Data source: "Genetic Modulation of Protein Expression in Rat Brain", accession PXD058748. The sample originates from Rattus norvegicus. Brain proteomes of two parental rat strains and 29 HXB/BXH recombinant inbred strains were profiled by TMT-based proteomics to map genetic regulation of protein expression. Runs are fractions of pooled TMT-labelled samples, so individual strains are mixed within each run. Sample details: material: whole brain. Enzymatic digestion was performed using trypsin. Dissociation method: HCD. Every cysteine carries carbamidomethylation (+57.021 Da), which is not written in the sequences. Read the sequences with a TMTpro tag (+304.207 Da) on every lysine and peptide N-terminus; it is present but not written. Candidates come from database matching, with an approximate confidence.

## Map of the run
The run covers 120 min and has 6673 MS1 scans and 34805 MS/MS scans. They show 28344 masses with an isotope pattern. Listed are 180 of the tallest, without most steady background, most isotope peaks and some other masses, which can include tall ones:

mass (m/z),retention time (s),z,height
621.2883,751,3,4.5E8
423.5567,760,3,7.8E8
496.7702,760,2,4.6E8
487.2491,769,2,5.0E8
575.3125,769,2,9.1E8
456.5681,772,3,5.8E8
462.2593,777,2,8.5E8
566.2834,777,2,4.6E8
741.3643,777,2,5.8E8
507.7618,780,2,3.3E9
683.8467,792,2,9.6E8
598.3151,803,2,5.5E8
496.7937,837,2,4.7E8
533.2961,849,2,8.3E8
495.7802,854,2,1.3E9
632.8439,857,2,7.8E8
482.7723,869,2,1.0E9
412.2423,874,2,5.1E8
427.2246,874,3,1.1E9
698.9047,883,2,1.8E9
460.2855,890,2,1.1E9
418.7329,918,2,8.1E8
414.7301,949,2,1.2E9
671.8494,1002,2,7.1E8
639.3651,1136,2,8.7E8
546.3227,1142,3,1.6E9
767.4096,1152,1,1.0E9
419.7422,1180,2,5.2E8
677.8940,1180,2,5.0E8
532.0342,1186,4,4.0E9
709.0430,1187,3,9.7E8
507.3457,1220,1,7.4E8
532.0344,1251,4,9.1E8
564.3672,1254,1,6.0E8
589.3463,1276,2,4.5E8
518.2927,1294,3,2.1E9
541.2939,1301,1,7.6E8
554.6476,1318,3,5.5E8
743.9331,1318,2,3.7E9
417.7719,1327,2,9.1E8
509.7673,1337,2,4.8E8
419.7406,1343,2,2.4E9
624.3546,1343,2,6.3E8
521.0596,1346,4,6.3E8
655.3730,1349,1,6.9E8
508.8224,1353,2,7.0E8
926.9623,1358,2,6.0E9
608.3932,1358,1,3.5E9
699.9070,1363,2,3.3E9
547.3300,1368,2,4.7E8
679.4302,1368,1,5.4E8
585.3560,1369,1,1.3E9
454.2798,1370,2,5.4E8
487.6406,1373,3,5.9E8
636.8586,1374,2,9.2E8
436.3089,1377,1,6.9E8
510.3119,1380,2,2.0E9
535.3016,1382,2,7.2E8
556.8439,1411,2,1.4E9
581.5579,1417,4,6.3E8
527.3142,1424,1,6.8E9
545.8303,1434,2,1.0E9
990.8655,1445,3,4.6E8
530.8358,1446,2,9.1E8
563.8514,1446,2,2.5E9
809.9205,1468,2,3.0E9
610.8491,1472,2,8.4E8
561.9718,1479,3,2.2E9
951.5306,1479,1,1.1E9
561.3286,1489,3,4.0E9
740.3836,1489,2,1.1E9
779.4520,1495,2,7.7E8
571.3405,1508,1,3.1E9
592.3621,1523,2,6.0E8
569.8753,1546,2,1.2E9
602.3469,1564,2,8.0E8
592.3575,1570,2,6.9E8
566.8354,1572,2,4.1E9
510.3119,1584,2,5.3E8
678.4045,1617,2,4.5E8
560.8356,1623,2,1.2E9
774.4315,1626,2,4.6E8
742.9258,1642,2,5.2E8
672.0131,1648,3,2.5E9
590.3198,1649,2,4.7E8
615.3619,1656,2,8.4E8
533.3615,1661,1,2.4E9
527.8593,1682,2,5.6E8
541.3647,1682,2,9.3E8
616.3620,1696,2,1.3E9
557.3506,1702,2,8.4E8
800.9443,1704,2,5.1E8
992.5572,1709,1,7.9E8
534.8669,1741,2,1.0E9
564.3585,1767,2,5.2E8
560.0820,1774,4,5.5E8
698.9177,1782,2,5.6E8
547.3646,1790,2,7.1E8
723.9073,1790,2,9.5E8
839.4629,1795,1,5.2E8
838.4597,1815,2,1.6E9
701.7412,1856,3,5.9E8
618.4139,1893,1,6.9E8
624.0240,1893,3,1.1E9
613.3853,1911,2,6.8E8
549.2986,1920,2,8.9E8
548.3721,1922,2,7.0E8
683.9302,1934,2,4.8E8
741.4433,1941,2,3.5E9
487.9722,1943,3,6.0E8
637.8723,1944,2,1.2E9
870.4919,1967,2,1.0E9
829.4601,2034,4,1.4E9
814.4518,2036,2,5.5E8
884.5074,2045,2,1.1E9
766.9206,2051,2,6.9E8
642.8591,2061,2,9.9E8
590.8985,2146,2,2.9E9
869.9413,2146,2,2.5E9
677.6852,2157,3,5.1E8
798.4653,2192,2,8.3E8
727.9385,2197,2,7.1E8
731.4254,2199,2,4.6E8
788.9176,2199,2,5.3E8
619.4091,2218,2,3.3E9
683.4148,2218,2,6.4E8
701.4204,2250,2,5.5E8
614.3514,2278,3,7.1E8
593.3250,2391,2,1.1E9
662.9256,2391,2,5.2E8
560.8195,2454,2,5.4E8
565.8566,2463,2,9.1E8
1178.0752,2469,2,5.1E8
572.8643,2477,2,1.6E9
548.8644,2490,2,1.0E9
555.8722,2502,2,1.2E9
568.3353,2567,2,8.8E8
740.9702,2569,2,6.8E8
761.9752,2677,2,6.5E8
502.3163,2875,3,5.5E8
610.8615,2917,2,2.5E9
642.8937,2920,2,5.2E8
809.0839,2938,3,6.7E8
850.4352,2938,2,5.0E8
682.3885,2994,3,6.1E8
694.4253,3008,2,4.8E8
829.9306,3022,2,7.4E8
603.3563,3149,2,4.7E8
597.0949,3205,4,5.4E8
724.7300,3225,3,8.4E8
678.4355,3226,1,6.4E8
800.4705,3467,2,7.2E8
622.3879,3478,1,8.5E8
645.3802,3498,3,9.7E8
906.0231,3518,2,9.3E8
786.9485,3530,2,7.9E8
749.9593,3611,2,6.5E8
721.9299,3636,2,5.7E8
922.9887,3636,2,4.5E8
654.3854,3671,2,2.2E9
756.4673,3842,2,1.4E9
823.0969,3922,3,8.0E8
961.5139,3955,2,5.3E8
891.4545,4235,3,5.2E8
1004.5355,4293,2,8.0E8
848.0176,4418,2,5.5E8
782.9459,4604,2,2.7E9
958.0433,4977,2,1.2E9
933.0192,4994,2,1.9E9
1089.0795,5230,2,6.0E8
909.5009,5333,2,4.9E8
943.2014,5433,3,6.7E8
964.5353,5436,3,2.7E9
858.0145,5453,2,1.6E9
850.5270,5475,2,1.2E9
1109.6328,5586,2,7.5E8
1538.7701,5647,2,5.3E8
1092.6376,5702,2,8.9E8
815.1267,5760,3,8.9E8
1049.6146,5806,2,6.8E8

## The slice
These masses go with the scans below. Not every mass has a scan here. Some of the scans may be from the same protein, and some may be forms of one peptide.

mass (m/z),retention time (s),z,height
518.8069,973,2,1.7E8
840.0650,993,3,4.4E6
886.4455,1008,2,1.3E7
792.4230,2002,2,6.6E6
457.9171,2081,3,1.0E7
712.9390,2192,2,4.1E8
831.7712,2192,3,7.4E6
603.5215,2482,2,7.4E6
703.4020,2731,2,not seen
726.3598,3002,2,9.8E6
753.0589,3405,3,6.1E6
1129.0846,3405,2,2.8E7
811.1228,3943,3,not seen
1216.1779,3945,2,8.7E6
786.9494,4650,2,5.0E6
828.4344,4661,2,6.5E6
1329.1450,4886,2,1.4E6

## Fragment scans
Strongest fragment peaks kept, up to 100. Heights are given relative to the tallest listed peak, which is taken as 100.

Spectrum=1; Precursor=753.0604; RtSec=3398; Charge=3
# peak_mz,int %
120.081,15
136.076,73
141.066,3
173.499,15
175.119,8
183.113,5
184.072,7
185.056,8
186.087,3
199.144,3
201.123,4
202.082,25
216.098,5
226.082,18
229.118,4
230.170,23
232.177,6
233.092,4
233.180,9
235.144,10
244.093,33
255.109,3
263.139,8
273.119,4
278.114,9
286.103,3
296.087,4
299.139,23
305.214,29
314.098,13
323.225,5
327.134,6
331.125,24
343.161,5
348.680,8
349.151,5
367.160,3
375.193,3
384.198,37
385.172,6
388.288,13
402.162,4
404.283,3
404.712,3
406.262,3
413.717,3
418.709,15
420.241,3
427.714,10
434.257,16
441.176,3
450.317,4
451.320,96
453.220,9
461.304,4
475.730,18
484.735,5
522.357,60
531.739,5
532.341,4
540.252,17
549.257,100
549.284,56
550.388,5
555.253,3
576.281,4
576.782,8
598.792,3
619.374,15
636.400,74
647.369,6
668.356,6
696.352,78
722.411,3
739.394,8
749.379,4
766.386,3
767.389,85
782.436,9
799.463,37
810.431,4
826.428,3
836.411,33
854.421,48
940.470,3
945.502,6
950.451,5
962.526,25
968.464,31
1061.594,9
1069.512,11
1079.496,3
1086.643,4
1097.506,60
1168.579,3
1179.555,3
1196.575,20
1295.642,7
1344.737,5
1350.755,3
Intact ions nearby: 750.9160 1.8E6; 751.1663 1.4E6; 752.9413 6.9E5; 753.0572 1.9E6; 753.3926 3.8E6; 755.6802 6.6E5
Fragment annotation: 451.32: y1, 522.36: y2, 636.40: y3, 799.46: y4, 962.53: y5, 1061.59: y6, 434.26: b1, 549.28: b2, 696.35: b3, 767.39: b4, 854.42: b5, 968.46: b6, 1097.51: b7, 1196.58: b8, 1295.64: b9, 619.37: y3-NH3, 782.44: y4-NH3, 945.50: y5-NH3, 749.38: b4-H2O, 836.41: b5-H2O, 950.45: b6-H2O, 1079.50: b7-H2O, 1179.56: b8-NH3, 406.26: a1, 668.36: a3, 739.39: a4, 826.43: a5, 940.47: a6, 1069.51: a7, 1168.58: a8, 184.07: SN-H2O internal, 186.09: NA internal, 199.14: VV internal, 201.12: EV-CO internal, 202.08: SN internal, 216.10: NE-CO internal, 226.08: NE-H2O internal, 229.12: EV internal, 235.14: VY-CO internal, 244.09: NE internal, 255.11: ASN-H2O internal, 263.14: VY internal, 273.12: ASN internal, 278.11: YN internal, 299.14: YY-CO internal, 327.13: YY internal, 331.13: SNE internal, 343.16: NEV internal, 349.15: YNA internal, 402.16: ASNE internal, 441.18: YYN internal, 120.08: Imm-F, 136.08: Imm-Y, 305.21: intact tag
Proposed sequence: EDFASNEVVYYNAK 0.99

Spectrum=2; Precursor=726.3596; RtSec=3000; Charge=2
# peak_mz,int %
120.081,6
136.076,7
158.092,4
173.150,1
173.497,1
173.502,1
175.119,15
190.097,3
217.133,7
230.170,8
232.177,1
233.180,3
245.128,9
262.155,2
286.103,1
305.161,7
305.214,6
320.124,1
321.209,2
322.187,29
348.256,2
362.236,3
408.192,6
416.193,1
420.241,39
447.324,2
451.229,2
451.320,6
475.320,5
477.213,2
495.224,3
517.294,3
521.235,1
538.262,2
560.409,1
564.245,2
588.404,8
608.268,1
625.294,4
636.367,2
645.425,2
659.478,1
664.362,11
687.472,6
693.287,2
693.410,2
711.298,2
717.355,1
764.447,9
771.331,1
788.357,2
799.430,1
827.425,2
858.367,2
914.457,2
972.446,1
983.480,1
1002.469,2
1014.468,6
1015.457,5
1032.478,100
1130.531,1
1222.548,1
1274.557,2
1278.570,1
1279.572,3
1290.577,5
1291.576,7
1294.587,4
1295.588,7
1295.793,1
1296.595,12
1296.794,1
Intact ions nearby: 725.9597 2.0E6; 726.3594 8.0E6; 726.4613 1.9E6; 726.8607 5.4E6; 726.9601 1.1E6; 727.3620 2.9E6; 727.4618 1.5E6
Fragment annotation: 175.12: y1, 322.19: y2, 451.23: y3, 538.26: y4, 625.29: y5, 788.36: y6, 1032.48: y8, 420.24: b1, 517.29: b2, 664.36: b3, 827.43: b4, 914.46: b5, 1130.53: b7, 158.09: y1-NH3, 305.16: y2-NH3, 521.24: y4-NH3, 608.27: y5-NH3, 771.33: y6-NH3, 1014.47: y8-H2O, 1015.46: y8-NH3, 983.48: b6-H2O, 636.37: a3, 799.43: a4, 717.36: precursor-H2O 2+, 217.13: PF-CO internal, 245.13: PF internal, 408.19: PFY internal, 495.22: PFYS internal, 711.30: PFYSSE internal, 120.08: Imm-F, 136.08: Imm-Y, 305.21: intact tag
Proposed sequence: DPFYSSEFR 0.99

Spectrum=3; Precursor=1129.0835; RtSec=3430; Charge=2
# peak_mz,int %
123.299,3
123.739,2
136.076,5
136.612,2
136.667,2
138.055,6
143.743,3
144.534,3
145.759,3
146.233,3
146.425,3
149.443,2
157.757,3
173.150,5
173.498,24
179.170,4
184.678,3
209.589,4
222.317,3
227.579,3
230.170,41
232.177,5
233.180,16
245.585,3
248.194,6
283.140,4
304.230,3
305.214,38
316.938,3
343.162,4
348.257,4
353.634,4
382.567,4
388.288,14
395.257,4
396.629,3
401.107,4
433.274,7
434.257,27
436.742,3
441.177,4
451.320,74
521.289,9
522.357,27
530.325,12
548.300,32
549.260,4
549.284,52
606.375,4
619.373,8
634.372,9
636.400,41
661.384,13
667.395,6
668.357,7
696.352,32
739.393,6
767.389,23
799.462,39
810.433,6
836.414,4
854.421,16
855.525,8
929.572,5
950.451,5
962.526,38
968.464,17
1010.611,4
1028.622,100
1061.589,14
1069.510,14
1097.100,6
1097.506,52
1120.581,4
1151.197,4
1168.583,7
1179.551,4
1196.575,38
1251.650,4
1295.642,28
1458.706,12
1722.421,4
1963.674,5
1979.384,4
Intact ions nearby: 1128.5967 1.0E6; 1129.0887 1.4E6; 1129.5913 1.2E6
Same neutral mass as scan 1, in a different charge state. The peaks in common include scan 1's b8, b9, y1, y2, y3, y4, y5 and y6.
Fragment annotation: 451.32: y1, 522.36: y2, 636.40: y3, 799.46: y4, 962.53: y5, 1061.59: y6, 434.26: b1, 549.28: b2, 696.35: b3, 767.39: b4, 854.42: b5, 968.46: b6, 1097.51: b7, 1196.58: b8, 1295.64: b9, 1458.71: b10, 619.37: y3-NH3, 836.41: b5-H2O, 950.45: b6-H2O, 1179.55: b8-NH3, 521.29: a2, 668.36: a3, 739.39: a4, 1069.51: a7, 1168.58: a8, 1120.58: precursor-NH3 2+, 343.16: NEV internal, 441.18: YYN internal, 136.08: Imm-Y, 305.21: intact tag
Proposed sequence: EDFASNEVVYYNAK 0.99

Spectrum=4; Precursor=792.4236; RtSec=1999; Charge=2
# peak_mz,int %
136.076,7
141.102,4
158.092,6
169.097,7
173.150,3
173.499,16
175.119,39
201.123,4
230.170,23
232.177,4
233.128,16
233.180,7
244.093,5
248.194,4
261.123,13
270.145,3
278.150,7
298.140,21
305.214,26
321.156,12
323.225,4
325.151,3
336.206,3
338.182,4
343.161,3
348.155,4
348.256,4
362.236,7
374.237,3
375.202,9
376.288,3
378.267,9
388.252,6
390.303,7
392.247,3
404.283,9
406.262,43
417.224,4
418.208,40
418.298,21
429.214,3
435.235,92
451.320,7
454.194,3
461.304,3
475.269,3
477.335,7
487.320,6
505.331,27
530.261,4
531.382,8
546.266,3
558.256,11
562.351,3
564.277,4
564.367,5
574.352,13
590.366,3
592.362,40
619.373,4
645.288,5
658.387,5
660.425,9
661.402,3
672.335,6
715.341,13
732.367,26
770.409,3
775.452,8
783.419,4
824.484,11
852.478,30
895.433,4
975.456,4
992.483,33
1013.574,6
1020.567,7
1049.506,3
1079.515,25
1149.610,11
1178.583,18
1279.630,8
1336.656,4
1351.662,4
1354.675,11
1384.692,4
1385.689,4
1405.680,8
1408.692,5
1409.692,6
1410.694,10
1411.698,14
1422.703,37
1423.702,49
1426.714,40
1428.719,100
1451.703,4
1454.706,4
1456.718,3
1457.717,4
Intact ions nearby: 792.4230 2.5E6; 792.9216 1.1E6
Fragment annotation: 175.12: y1, 338.18: y2, 435.24: y3, 564.28: y4, 732.37: y6, 895.43: y7, 992.48: y8, 1079.52: y9, 1178.58: y10, 406.26: b1, 505.33: b2, 592.36: b3, 852.48: b5, 1020.57: b7, 1149.61: b8, 158.09: y1-NH3, 321.16: y2-NH3, 417.22: y3-H2O, 418.21: y3-NH3, 546.27: y4-H2O, 715.34: y6-NH3, 975.46: y8-NH3, 487.32: b2-H2O, 574.35: b3-H2O, 378.27: a1, 477.34: a2, 564.37: a3, 824.48: a5, 783.42: precursor-H2O 2+, 141.10: PA-CO internal, 169.10: PA internal, 233.13: PY-CO internal, 261.12: PY internal, 298.14: PAE internal, 348.16: SPY internal, 429.21: PYPA internal, 558.26: PYPAE internal, 136.08: Imm-Y, 305.21: intact tag
Proposed sequence: TVSPYPAEPYR 0.99

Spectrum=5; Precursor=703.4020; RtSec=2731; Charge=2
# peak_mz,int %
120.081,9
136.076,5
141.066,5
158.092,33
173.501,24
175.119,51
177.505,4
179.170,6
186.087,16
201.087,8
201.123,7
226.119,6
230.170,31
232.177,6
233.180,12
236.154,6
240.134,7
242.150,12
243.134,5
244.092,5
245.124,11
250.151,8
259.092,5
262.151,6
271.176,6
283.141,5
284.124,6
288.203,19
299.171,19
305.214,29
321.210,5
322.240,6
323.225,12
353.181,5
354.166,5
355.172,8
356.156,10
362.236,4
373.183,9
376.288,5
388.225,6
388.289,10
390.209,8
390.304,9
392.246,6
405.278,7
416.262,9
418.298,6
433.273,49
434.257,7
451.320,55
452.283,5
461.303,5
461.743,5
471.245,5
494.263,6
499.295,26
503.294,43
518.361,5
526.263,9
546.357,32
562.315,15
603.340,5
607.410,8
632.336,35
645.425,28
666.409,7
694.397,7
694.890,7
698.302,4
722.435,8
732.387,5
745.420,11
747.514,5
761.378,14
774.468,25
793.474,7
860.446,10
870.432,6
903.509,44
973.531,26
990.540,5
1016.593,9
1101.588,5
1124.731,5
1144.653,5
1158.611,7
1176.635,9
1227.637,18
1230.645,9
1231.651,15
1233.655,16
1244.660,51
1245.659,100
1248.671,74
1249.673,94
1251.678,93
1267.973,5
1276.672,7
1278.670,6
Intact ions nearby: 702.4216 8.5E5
Fragment annotation: 175.12: y1, 262.15: y2, 390.21: y3, 503.29: y4, 632.34: y5, 761.38: y6, 860.45: y7, 973.53: y8, 433.27: b1, 546.36: b2, 645.43: b3, 774.47: b4, 903.51: b5, 1016.59: b6, 1144.65: b7, 158.09: y1-NH3, 245.12: y2-NH3, 373.18: y3-NH3, 405.28: a1, 518.36: a2, 694.40: precursor-H2O 2+, 694.89: precursor-NH3 2+, 471.25: LVEE internal, 305.21: intact tag
Proposed sequence: QLVEELQSR 0.99

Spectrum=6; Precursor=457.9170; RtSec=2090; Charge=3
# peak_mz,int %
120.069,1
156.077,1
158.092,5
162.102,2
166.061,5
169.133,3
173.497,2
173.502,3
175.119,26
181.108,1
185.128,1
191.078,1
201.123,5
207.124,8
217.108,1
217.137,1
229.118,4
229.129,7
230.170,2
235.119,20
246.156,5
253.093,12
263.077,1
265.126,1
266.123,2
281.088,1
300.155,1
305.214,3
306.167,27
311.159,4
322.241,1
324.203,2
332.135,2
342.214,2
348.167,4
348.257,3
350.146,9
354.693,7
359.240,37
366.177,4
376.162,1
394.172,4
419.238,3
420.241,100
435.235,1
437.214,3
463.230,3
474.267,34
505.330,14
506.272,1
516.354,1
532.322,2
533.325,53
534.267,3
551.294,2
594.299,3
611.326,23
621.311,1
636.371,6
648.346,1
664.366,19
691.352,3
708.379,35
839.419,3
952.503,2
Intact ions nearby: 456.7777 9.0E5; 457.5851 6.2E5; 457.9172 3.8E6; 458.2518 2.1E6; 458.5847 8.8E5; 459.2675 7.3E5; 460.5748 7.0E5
Fragment annotation: 175.12: y1, 246.16: y2, 359.24: y3, 474.27: y4, 611.33: y5, 306.17: y5 2+, 708.38: y6, 354.69: y6 2+, 839.42: y7, 952.50: y8, 420.24: b1, 533.33: b2, 664.37: b3, 158.09: y1-NH3, 229.13: y2-NH3, 342.21: y3-NH3, 594.30: y5-NH3, 691.35: y6-NH3, 505.33: a2, 636.37: a3, 185.13: LA internal, 201.12: DL-CO internal, 207.12: PH-CO internal, 229.12: DL internal, 235.12: PH internal, 253.09: HD internal, 300.16: DLA internal, 350.15: PHD internal, 366.18: HDL internal, 437.21: HDLA internal, 463.23: PHDL internal, 534.27: PHDLA internal, 305.21: intact tag
Proposed sequence: DLMPHDLAR 0.99

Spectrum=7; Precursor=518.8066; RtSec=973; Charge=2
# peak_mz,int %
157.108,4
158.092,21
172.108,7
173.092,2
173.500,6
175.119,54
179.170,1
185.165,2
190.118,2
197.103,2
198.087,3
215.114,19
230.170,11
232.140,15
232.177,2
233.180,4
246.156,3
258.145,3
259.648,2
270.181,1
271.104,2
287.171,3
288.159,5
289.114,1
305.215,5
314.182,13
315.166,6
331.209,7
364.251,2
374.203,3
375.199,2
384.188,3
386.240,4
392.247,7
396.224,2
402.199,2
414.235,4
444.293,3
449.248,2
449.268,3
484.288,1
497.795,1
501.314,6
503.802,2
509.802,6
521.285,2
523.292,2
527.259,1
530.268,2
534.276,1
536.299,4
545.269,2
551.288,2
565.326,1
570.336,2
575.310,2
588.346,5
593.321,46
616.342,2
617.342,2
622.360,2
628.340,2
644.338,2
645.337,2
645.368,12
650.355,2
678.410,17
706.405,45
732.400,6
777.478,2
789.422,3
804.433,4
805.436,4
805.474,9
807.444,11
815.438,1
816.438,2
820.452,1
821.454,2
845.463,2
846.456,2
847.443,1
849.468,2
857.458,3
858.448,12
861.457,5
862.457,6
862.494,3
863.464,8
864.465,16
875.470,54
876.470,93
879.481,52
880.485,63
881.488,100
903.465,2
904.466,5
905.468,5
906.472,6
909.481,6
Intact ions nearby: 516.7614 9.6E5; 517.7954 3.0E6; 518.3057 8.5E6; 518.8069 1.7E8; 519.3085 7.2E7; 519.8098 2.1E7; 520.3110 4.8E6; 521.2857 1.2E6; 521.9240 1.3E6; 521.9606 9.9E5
Fragment annotation: 175.12: y1, 232.14: y2, 331.21: y3, 444.29: y4, 501.31: y5, 588.35: y6, 645.37: y7, 392.25: b1, 449.27: b2, 536.30: b3, 593.32: b4, 706.41: b5, 805.47: b6, 862.49: b7, 157.11: y1-H2O, 158.09: y1-NH3, 215.11: y2-NH3, 314.18: y3-NH3, 484.29: y5-NH3, 570.34: y6-H2O, 628.34: y7-NH3, 575.31: b4-H2O, 364.25: a1, 565.33: a4, 678.41: a5, 777.48: a6, 509.80: precursor-H2O 2+, 258.15: SGL internal, 270.18: GLV internal, 315.17: GSGL internal, 305.22: intact tag
Proposed sequence: SGSGLVGR 0.99

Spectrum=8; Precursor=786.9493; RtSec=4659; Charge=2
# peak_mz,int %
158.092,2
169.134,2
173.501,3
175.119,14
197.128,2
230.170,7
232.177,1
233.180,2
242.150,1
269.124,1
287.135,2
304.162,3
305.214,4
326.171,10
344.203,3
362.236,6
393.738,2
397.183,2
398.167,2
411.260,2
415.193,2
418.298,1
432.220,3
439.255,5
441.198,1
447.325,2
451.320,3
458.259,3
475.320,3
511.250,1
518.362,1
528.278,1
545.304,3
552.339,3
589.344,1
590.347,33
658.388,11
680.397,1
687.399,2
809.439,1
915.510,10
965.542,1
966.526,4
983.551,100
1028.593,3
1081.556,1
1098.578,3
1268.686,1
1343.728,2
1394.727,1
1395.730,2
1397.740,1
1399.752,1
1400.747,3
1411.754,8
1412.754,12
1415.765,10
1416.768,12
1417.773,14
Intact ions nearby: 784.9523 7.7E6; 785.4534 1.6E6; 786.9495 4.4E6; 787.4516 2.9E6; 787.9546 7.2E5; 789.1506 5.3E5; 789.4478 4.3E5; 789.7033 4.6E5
Fragment annotation: 175.12: y1, 304.16: y2, 432.22: y3, 545.30: y4, 658.39: y5, 983.55: y8, 1098.58: y9, 362.24: b1, 475.32: b2, 590.35: b3, 687.40: b4, 915.51: b6, 1028.59: b7, 158.09: y1-NH3, 287.14: y2-NH3, 415.19: y3-NH3, 528.28: y4-NH3, 965.54: y8-H2O, 966.53: y8-NH3, 1081.56: y9-NH3, 447.33: a2, 169.13: PV-CO internal, 197.13: PV internal, 242.15: LQ internal, 326.17: LDP internal, 439.26: PVEI internal, 441.20: DPVE internal, 552.34: PVEIL internal, 680.40: PVEILQ internal, 305.21: intact tag
Proposed sequence: GLDPVEILQER 0.99

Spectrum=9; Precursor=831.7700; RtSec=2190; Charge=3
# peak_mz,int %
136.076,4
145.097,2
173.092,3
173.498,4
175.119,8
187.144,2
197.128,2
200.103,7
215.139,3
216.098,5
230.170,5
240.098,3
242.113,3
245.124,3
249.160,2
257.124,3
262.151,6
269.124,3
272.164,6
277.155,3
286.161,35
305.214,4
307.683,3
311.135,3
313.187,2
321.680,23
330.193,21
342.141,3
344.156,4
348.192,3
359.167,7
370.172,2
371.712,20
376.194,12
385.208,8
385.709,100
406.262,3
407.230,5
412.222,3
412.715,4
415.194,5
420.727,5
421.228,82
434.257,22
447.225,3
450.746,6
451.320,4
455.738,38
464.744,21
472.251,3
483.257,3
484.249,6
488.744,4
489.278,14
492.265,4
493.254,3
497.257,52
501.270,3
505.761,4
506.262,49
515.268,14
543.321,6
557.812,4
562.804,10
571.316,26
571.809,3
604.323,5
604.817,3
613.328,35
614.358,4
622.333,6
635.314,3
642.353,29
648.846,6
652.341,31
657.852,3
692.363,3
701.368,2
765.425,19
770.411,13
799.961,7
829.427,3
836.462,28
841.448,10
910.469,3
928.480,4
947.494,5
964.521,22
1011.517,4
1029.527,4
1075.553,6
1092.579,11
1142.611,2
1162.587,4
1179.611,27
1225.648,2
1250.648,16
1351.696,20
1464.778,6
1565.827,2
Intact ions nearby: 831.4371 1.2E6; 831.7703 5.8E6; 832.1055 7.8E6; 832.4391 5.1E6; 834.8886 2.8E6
Fragment annotation: 175.12: y1, 262.15: y2, 376.19: y3, 489.28: y4, 652.34: y5, 765.43: y6, 836.46: y7, 964.52: y8, 1092.58: y9, 1179.61: y10, 1250.65: y11, 1351.70: y12, 1464.78: y13, 1565.83: y14, 434.26: b1, 571.32: b2, 286.16: b2 2+, 642.35: b3, 321.68: b3 2+, 770.41: b4, 385.71: b4 2+, 841.45: b5, 421.23: b5 2+, 928.48: b6, 464.74: b6 2+, 1029.53: b7, 515.27: b7 2+, 1142.61: b8, 571.81: b8 2+, 622.33: b9 2+, 657.85: b10 2+, 701.37: b11 2+, 829.43: b13 2+, 245.12: y2-NH3, 359.17: y3-NH3, 472.25: y4-NH3, 635.31: y5-NH3, 947.49: y8-NH3, 1075.55: y9-NH3, 1162.59: y10-NH3, 277.16: b2-H2O 2+, 412.22: b5-H2O 2+, 412.72: b5-NH3 2+, 910.47: b6-H2O, 455.74: b6-H2O 2+, 1011.52: b7-H2O, 506.26: b7-H2O 2+, 562.80: b8-H2O 2+, 1225.65: b9-H2O, 613.33: b9-H2O 2+, 648.85: b10-H2O 2+, 692.36: b11-H2O 2+, 406.26: a1, 543.32: a2, 614.36: a3, 145.10: TA-CO internal, 173.09: TA internal, 187.14: TL-CO internal, 197.13: TL-H2O internal, 200.10: AQ internal, 215.14: TL internal, 216.10: SQ internal, 257.12: QQ internal, 313.19: QAI internal, 344.16: SQQ internal, 348.19: AIY internal, 415.19: ASQQ internal, 136.08: Imm-Y, 305.21: intact tag
Proposed sequence: EHAQASTLTASQQAIYLNSR 0.99

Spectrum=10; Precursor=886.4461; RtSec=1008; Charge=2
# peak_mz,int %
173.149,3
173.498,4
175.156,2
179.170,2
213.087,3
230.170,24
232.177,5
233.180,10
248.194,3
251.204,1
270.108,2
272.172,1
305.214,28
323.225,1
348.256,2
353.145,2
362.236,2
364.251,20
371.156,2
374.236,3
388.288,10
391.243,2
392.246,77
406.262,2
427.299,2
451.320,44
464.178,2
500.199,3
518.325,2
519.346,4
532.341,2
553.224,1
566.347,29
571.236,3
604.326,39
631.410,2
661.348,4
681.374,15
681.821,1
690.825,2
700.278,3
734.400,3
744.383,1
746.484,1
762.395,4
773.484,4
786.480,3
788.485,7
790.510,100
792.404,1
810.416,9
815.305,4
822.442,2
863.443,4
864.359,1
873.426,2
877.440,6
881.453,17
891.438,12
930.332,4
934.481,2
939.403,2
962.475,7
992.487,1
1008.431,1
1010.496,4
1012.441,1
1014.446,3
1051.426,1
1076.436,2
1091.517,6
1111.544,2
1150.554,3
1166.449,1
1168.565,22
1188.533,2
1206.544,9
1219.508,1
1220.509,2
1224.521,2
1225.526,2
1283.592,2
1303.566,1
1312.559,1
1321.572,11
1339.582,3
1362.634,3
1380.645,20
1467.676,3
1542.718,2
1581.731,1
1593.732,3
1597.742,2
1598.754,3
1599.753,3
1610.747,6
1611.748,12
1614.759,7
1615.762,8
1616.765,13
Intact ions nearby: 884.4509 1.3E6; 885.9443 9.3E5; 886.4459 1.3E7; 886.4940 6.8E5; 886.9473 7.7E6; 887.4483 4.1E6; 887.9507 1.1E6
Fragment annotation: 451.32: y1, 566.35: y2, 681.37: y3, 810.42: y4, 881.45: y5, 1010.50: y6, 1111.54: y7, 1168.57: y8, 1283.59: y9, 1380.65: y10, 690.83: y10 2+, 392.25: b1, 604.33: b3, 661.35: b4, 762.40: b5, 891.44: b6, 962.48: b7, 1091.52: b8, 1206.54: b9, 1321.57: b10, 792.40: y4-H2O, 863.44: y5-H2O, 992.49: y6-H2O, 1150.55: y8-H2O, 1362.63: y10-H2O, 681.82: y10-H2O 2+, 744.38: b5-H2O, 873.43: b6-H2O, 1188.53: b9-H2O, 1303.57: b10-H2O, 364.25: a1, 734.40: a5, 934.48: a7, 877.44: precursor-H2O 2+, 213.09: PD internal, 270.11: PDG internal, 371.16: PDGT internal, 500.20: PDGTE internal, 571.24: PDGTEA internal, 305.21: intact tag
Proposed sequence: SPDGTEAEDDK 0.99

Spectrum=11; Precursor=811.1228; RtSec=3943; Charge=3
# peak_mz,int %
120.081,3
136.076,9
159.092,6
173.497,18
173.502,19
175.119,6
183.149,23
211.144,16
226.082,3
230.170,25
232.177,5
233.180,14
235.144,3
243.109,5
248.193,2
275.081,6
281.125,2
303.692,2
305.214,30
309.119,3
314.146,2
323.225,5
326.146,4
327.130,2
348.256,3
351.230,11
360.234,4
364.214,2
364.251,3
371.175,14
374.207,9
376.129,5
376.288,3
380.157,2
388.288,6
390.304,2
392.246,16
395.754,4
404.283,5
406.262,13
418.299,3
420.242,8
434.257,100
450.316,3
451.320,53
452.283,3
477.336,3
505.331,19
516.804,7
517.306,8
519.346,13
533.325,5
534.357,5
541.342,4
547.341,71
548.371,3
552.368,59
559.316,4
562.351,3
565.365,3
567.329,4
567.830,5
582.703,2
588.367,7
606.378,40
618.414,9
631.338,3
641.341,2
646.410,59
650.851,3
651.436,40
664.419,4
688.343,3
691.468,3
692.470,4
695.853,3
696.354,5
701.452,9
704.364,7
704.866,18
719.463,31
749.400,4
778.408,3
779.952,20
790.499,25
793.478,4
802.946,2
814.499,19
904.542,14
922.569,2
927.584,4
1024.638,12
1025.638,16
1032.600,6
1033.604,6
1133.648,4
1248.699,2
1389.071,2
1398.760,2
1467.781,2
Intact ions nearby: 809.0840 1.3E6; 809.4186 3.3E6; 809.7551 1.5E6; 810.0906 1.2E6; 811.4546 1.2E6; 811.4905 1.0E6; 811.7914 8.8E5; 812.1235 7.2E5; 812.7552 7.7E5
Fragment annotation: 451.32: y1, 552.37: y2, 651.44: y3, 814.50: y4, 927.58: y5, 1024.64: y6, 392.25: b1, 505.33: b2, 606.38: b3, 719.46: b4, 790.50: b5, 904.54: b6, 1032.60: b7, 1133.65: b8, 534.36: y2-H2O, 641.34: y8-NH3 2+, 588.37: b3-H2O, 701.45: b4-H2O, 364.25: a1, 477.34: a2, 691.47: a4, 314.15: ANQ internal, 371.18: CPL internal, 374.21: PLY internal, 376.13: TNC internal, 136.08: Imm-Y, 305.21: intact tag, 1033.60: b7 M+1
Proposed sequence: SITIANQTNCPLYVTK 0.99

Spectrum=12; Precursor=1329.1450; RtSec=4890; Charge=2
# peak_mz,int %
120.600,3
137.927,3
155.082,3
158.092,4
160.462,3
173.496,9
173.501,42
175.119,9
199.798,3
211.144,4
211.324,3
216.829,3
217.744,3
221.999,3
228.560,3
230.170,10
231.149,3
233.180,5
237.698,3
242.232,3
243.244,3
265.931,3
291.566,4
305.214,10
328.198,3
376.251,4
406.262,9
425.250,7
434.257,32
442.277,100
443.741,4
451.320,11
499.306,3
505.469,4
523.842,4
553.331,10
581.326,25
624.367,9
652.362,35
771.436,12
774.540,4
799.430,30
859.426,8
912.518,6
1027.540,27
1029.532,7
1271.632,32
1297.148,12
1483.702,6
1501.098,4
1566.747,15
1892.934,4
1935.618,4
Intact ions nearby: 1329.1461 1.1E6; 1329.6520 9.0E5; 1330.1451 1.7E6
Fragment annotation: 175.12: y1, 442.28: y4, 859.43: y8, 1029.53: y10, 1483.70: y15, 434.26: b1, 581.33: b2, 652.36: b3, 799.43: b4, 912.52: b5, 1027.54: b6, 1271.63: b8, 158.09: y1-NH3, 425.25: y4-NH3, 1566.75: y16-CH4SO, 406.26: a1, 553.33: a2, 624.37: a3, 771.44: a4, 1297.15: precursor-CH4SO 2+, 155.08: GP internal, 211.14: PL internal, 305.21: intact tag
Proposed sequence: EFAFLDM[Oxidation]PDGGQGISSQDGPLR 0.98

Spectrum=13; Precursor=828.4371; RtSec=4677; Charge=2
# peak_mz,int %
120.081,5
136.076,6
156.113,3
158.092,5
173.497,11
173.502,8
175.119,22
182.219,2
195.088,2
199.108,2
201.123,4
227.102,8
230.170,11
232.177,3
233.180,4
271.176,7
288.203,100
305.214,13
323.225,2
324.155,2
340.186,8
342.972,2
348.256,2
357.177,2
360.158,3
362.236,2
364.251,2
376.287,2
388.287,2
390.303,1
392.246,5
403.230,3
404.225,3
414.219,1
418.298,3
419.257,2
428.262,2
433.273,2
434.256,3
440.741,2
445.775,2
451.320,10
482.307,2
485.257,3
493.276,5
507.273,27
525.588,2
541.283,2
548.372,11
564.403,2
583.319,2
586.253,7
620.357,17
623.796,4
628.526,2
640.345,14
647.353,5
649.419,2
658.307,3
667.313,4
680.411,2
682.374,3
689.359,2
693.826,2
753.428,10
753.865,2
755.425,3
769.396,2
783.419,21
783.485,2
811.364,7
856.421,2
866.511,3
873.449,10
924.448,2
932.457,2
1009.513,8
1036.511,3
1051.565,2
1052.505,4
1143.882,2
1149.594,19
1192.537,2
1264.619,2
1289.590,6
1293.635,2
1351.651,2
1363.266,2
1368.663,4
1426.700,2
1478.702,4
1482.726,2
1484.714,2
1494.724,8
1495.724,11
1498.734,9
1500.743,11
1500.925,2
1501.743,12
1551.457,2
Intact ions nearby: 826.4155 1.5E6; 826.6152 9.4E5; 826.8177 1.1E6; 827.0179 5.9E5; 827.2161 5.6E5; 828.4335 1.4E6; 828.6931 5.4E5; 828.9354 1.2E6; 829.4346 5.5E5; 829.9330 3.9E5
Fragment annotation: 175.12: y1, 288.20: y2, 403.23: y3, 647.35: y5, 873.45: y7, 1036.51: y8, 1149.59: y9, 1264.62: y10, 392.25: b1, 507.27: b2, 620.36: b3, 783.42: b4, 1009.51: b6, 1368.66: b9, 158.09: y1-NH3, 271.18: y2-NH3, 856.42: y7-NH3, 364.25: a1, 755.43: a4, 199.11: PE-CO internal, 227.10: PE internal, 340.19: PEL internal, 360.16: LMD internal, 586.25: PELMD internal, 136.08: Imm-Y, 305.21: intact tag
Proposed sequence: SDIYPELMDLR 0.99

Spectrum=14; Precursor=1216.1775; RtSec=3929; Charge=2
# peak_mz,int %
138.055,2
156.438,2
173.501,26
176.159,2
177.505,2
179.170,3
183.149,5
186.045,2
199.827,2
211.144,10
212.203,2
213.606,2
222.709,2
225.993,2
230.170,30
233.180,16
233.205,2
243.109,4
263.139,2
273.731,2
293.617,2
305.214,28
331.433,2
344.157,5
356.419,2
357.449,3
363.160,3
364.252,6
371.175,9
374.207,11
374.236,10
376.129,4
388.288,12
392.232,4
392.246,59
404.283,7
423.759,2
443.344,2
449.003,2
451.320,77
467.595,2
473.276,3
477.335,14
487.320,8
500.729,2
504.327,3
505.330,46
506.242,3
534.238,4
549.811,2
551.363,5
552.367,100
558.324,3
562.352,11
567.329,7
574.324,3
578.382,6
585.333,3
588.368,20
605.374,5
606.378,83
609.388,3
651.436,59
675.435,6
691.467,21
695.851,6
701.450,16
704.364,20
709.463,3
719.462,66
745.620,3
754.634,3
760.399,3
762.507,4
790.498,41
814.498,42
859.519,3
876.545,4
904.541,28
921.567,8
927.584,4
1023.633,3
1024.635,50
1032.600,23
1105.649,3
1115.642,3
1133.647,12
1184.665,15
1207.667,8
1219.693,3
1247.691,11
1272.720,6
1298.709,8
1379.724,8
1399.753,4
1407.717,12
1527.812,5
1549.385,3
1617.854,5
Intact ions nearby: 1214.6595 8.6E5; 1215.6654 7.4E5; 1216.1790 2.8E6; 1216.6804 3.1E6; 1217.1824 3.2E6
The same neutral mass as scan 11, at another charge and at about the same time. The peaks in common include scan 11's b7, b8, y1, y2, y3, y4, y5 and y6.
Fragment annotation: 451.32: y1, 552.37: y2, 651.44: y3, 814.50: y4, 927.58: y5, 1024.64: y6, 1184.67: y7, 1298.71: y8, 1399.75: y9, 1527.81: y10, 392.25: b1, 505.33: b2, 606.38: b3, 719.46: b4, 790.50: b5, 904.54: b6, 1032.60: b7, 1133.65: b8, 1247.69: b9, 1407.72: b10, 1617.85: b12, 487.32: b2-H2O, 588.37: b3-H2O, 701.45: b4-H2O, 1115.64: b8-H2O, 364.25: a1, 477.34: a2, 578.38: a3, 691.47: a4, 762.51: a5, 876.55: a6, 1105.65: a8, 1219.69: a9, 1379.72: a10, 1207.67: precursor-NH3 2+, 183.15: PL-CO internal, 211.14: PL internal, 243.11: NQ internal, 263.14: YV internal, 344.16: NQT internal, 371.18: CPL internal, 374.21: PLY internal, 376.13: TNC internal, 473.28: PLYV internal, 534.24: CPLY internal, 574.32: PLYVT internal, 305.21: intact tag
Proposed sequence: SITIANQTNCPLYVTK 0.99

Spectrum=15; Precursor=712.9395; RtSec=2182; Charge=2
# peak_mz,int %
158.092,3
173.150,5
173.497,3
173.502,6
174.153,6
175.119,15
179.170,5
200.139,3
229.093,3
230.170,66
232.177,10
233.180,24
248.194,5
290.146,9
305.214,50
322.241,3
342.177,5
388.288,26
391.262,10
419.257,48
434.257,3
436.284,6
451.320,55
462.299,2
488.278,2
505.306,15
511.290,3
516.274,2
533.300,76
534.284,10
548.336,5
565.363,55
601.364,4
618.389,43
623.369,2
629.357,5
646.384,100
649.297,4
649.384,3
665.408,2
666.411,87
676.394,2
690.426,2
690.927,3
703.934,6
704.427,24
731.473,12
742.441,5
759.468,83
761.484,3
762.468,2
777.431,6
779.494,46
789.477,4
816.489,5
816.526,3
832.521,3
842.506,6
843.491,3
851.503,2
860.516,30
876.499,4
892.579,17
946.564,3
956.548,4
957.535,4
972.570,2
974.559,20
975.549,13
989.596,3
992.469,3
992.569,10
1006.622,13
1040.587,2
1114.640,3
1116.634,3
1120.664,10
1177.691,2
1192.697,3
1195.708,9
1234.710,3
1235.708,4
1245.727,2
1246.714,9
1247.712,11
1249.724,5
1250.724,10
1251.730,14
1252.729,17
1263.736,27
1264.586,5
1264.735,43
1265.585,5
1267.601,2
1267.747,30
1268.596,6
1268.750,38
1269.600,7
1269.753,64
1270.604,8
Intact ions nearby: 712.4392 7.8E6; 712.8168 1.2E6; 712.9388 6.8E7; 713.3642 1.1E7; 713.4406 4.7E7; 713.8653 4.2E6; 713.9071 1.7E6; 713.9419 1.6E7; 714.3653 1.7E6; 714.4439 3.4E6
Fragment annotation: 451.32: y1, 565.36: y2, 666.41: y3, 779.49: y4, 892.58: y5, 1006.62: y6, 419.26: b1, 533.30: b2, 646.38: b3, 759.47: b4, 860.52: b5, 974.56: b6, 548.34: y2-NH3, 649.38: y3-NH3, 761.48: y4-H2O, 762.47: y4-NH3, 989.60: y6-NH3, 516.27: b2-NH3, 629.36: b3-NH3, 742.44: b4-NH3, 842.51: b5-H2O, 843.49: b5-NH3, 956.55: b6-H2O, 957.54: b6-NH3, 391.26: a1, 505.31: a2, 618.39: a3, 731.47: a4, 832.52: a5, 946.56: a6, 703.93: precursor-H2O 2+, 704.43: precursor-NH3 2+, 305.21: intact tag
Proposed sequence: NNLLTNK 0.99

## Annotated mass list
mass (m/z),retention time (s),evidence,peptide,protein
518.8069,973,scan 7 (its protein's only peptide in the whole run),SGSGLVGR,Clu (rests on one peptide)
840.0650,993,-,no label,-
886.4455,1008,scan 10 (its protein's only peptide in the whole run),SPDGTEAEDDK,Sema4d (rests on one peptide)
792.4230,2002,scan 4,TVSPYPAEPYR,Begain
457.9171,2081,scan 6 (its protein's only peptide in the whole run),DLMPHDLAR,Hadhb (rests on one peptide)
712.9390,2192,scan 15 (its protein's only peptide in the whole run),NNLLTNK,Gda (rests on one peptide)
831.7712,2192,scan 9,EHAQASTLTASQQAIYLNSR,Begain
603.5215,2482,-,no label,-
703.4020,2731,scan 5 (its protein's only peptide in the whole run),QLVEELQSR,Mib2 (rests on one peptide)
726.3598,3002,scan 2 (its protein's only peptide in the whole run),DPFYSSEFR,Clmn (rests on one peptide)
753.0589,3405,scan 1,EDFASNEVVYYNAK,Cacna2d1
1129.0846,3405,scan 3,EDFASNEVVYYNAK,Cacna2d1
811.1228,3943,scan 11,SITIANQTNCPLYVTK,Dpysl2
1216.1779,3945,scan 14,SITIANQTNCPLYVTK,Dpysl2
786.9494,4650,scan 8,GLDPVEILQER,Smarca4
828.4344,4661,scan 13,SDIYPELMDLR,Gpcpd1
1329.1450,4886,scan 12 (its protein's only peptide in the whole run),EFAFLDM[Oxidation]PDGGQGISSQDGPLR,Gsdme (rests on one peptide)

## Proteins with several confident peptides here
- Scans 4 and 9: 2 peptides of Brain-enriched guanylate kinase-associated protein (Begain, O88881). These scans cover residues 329-348 and 389-399 of its 611 residues.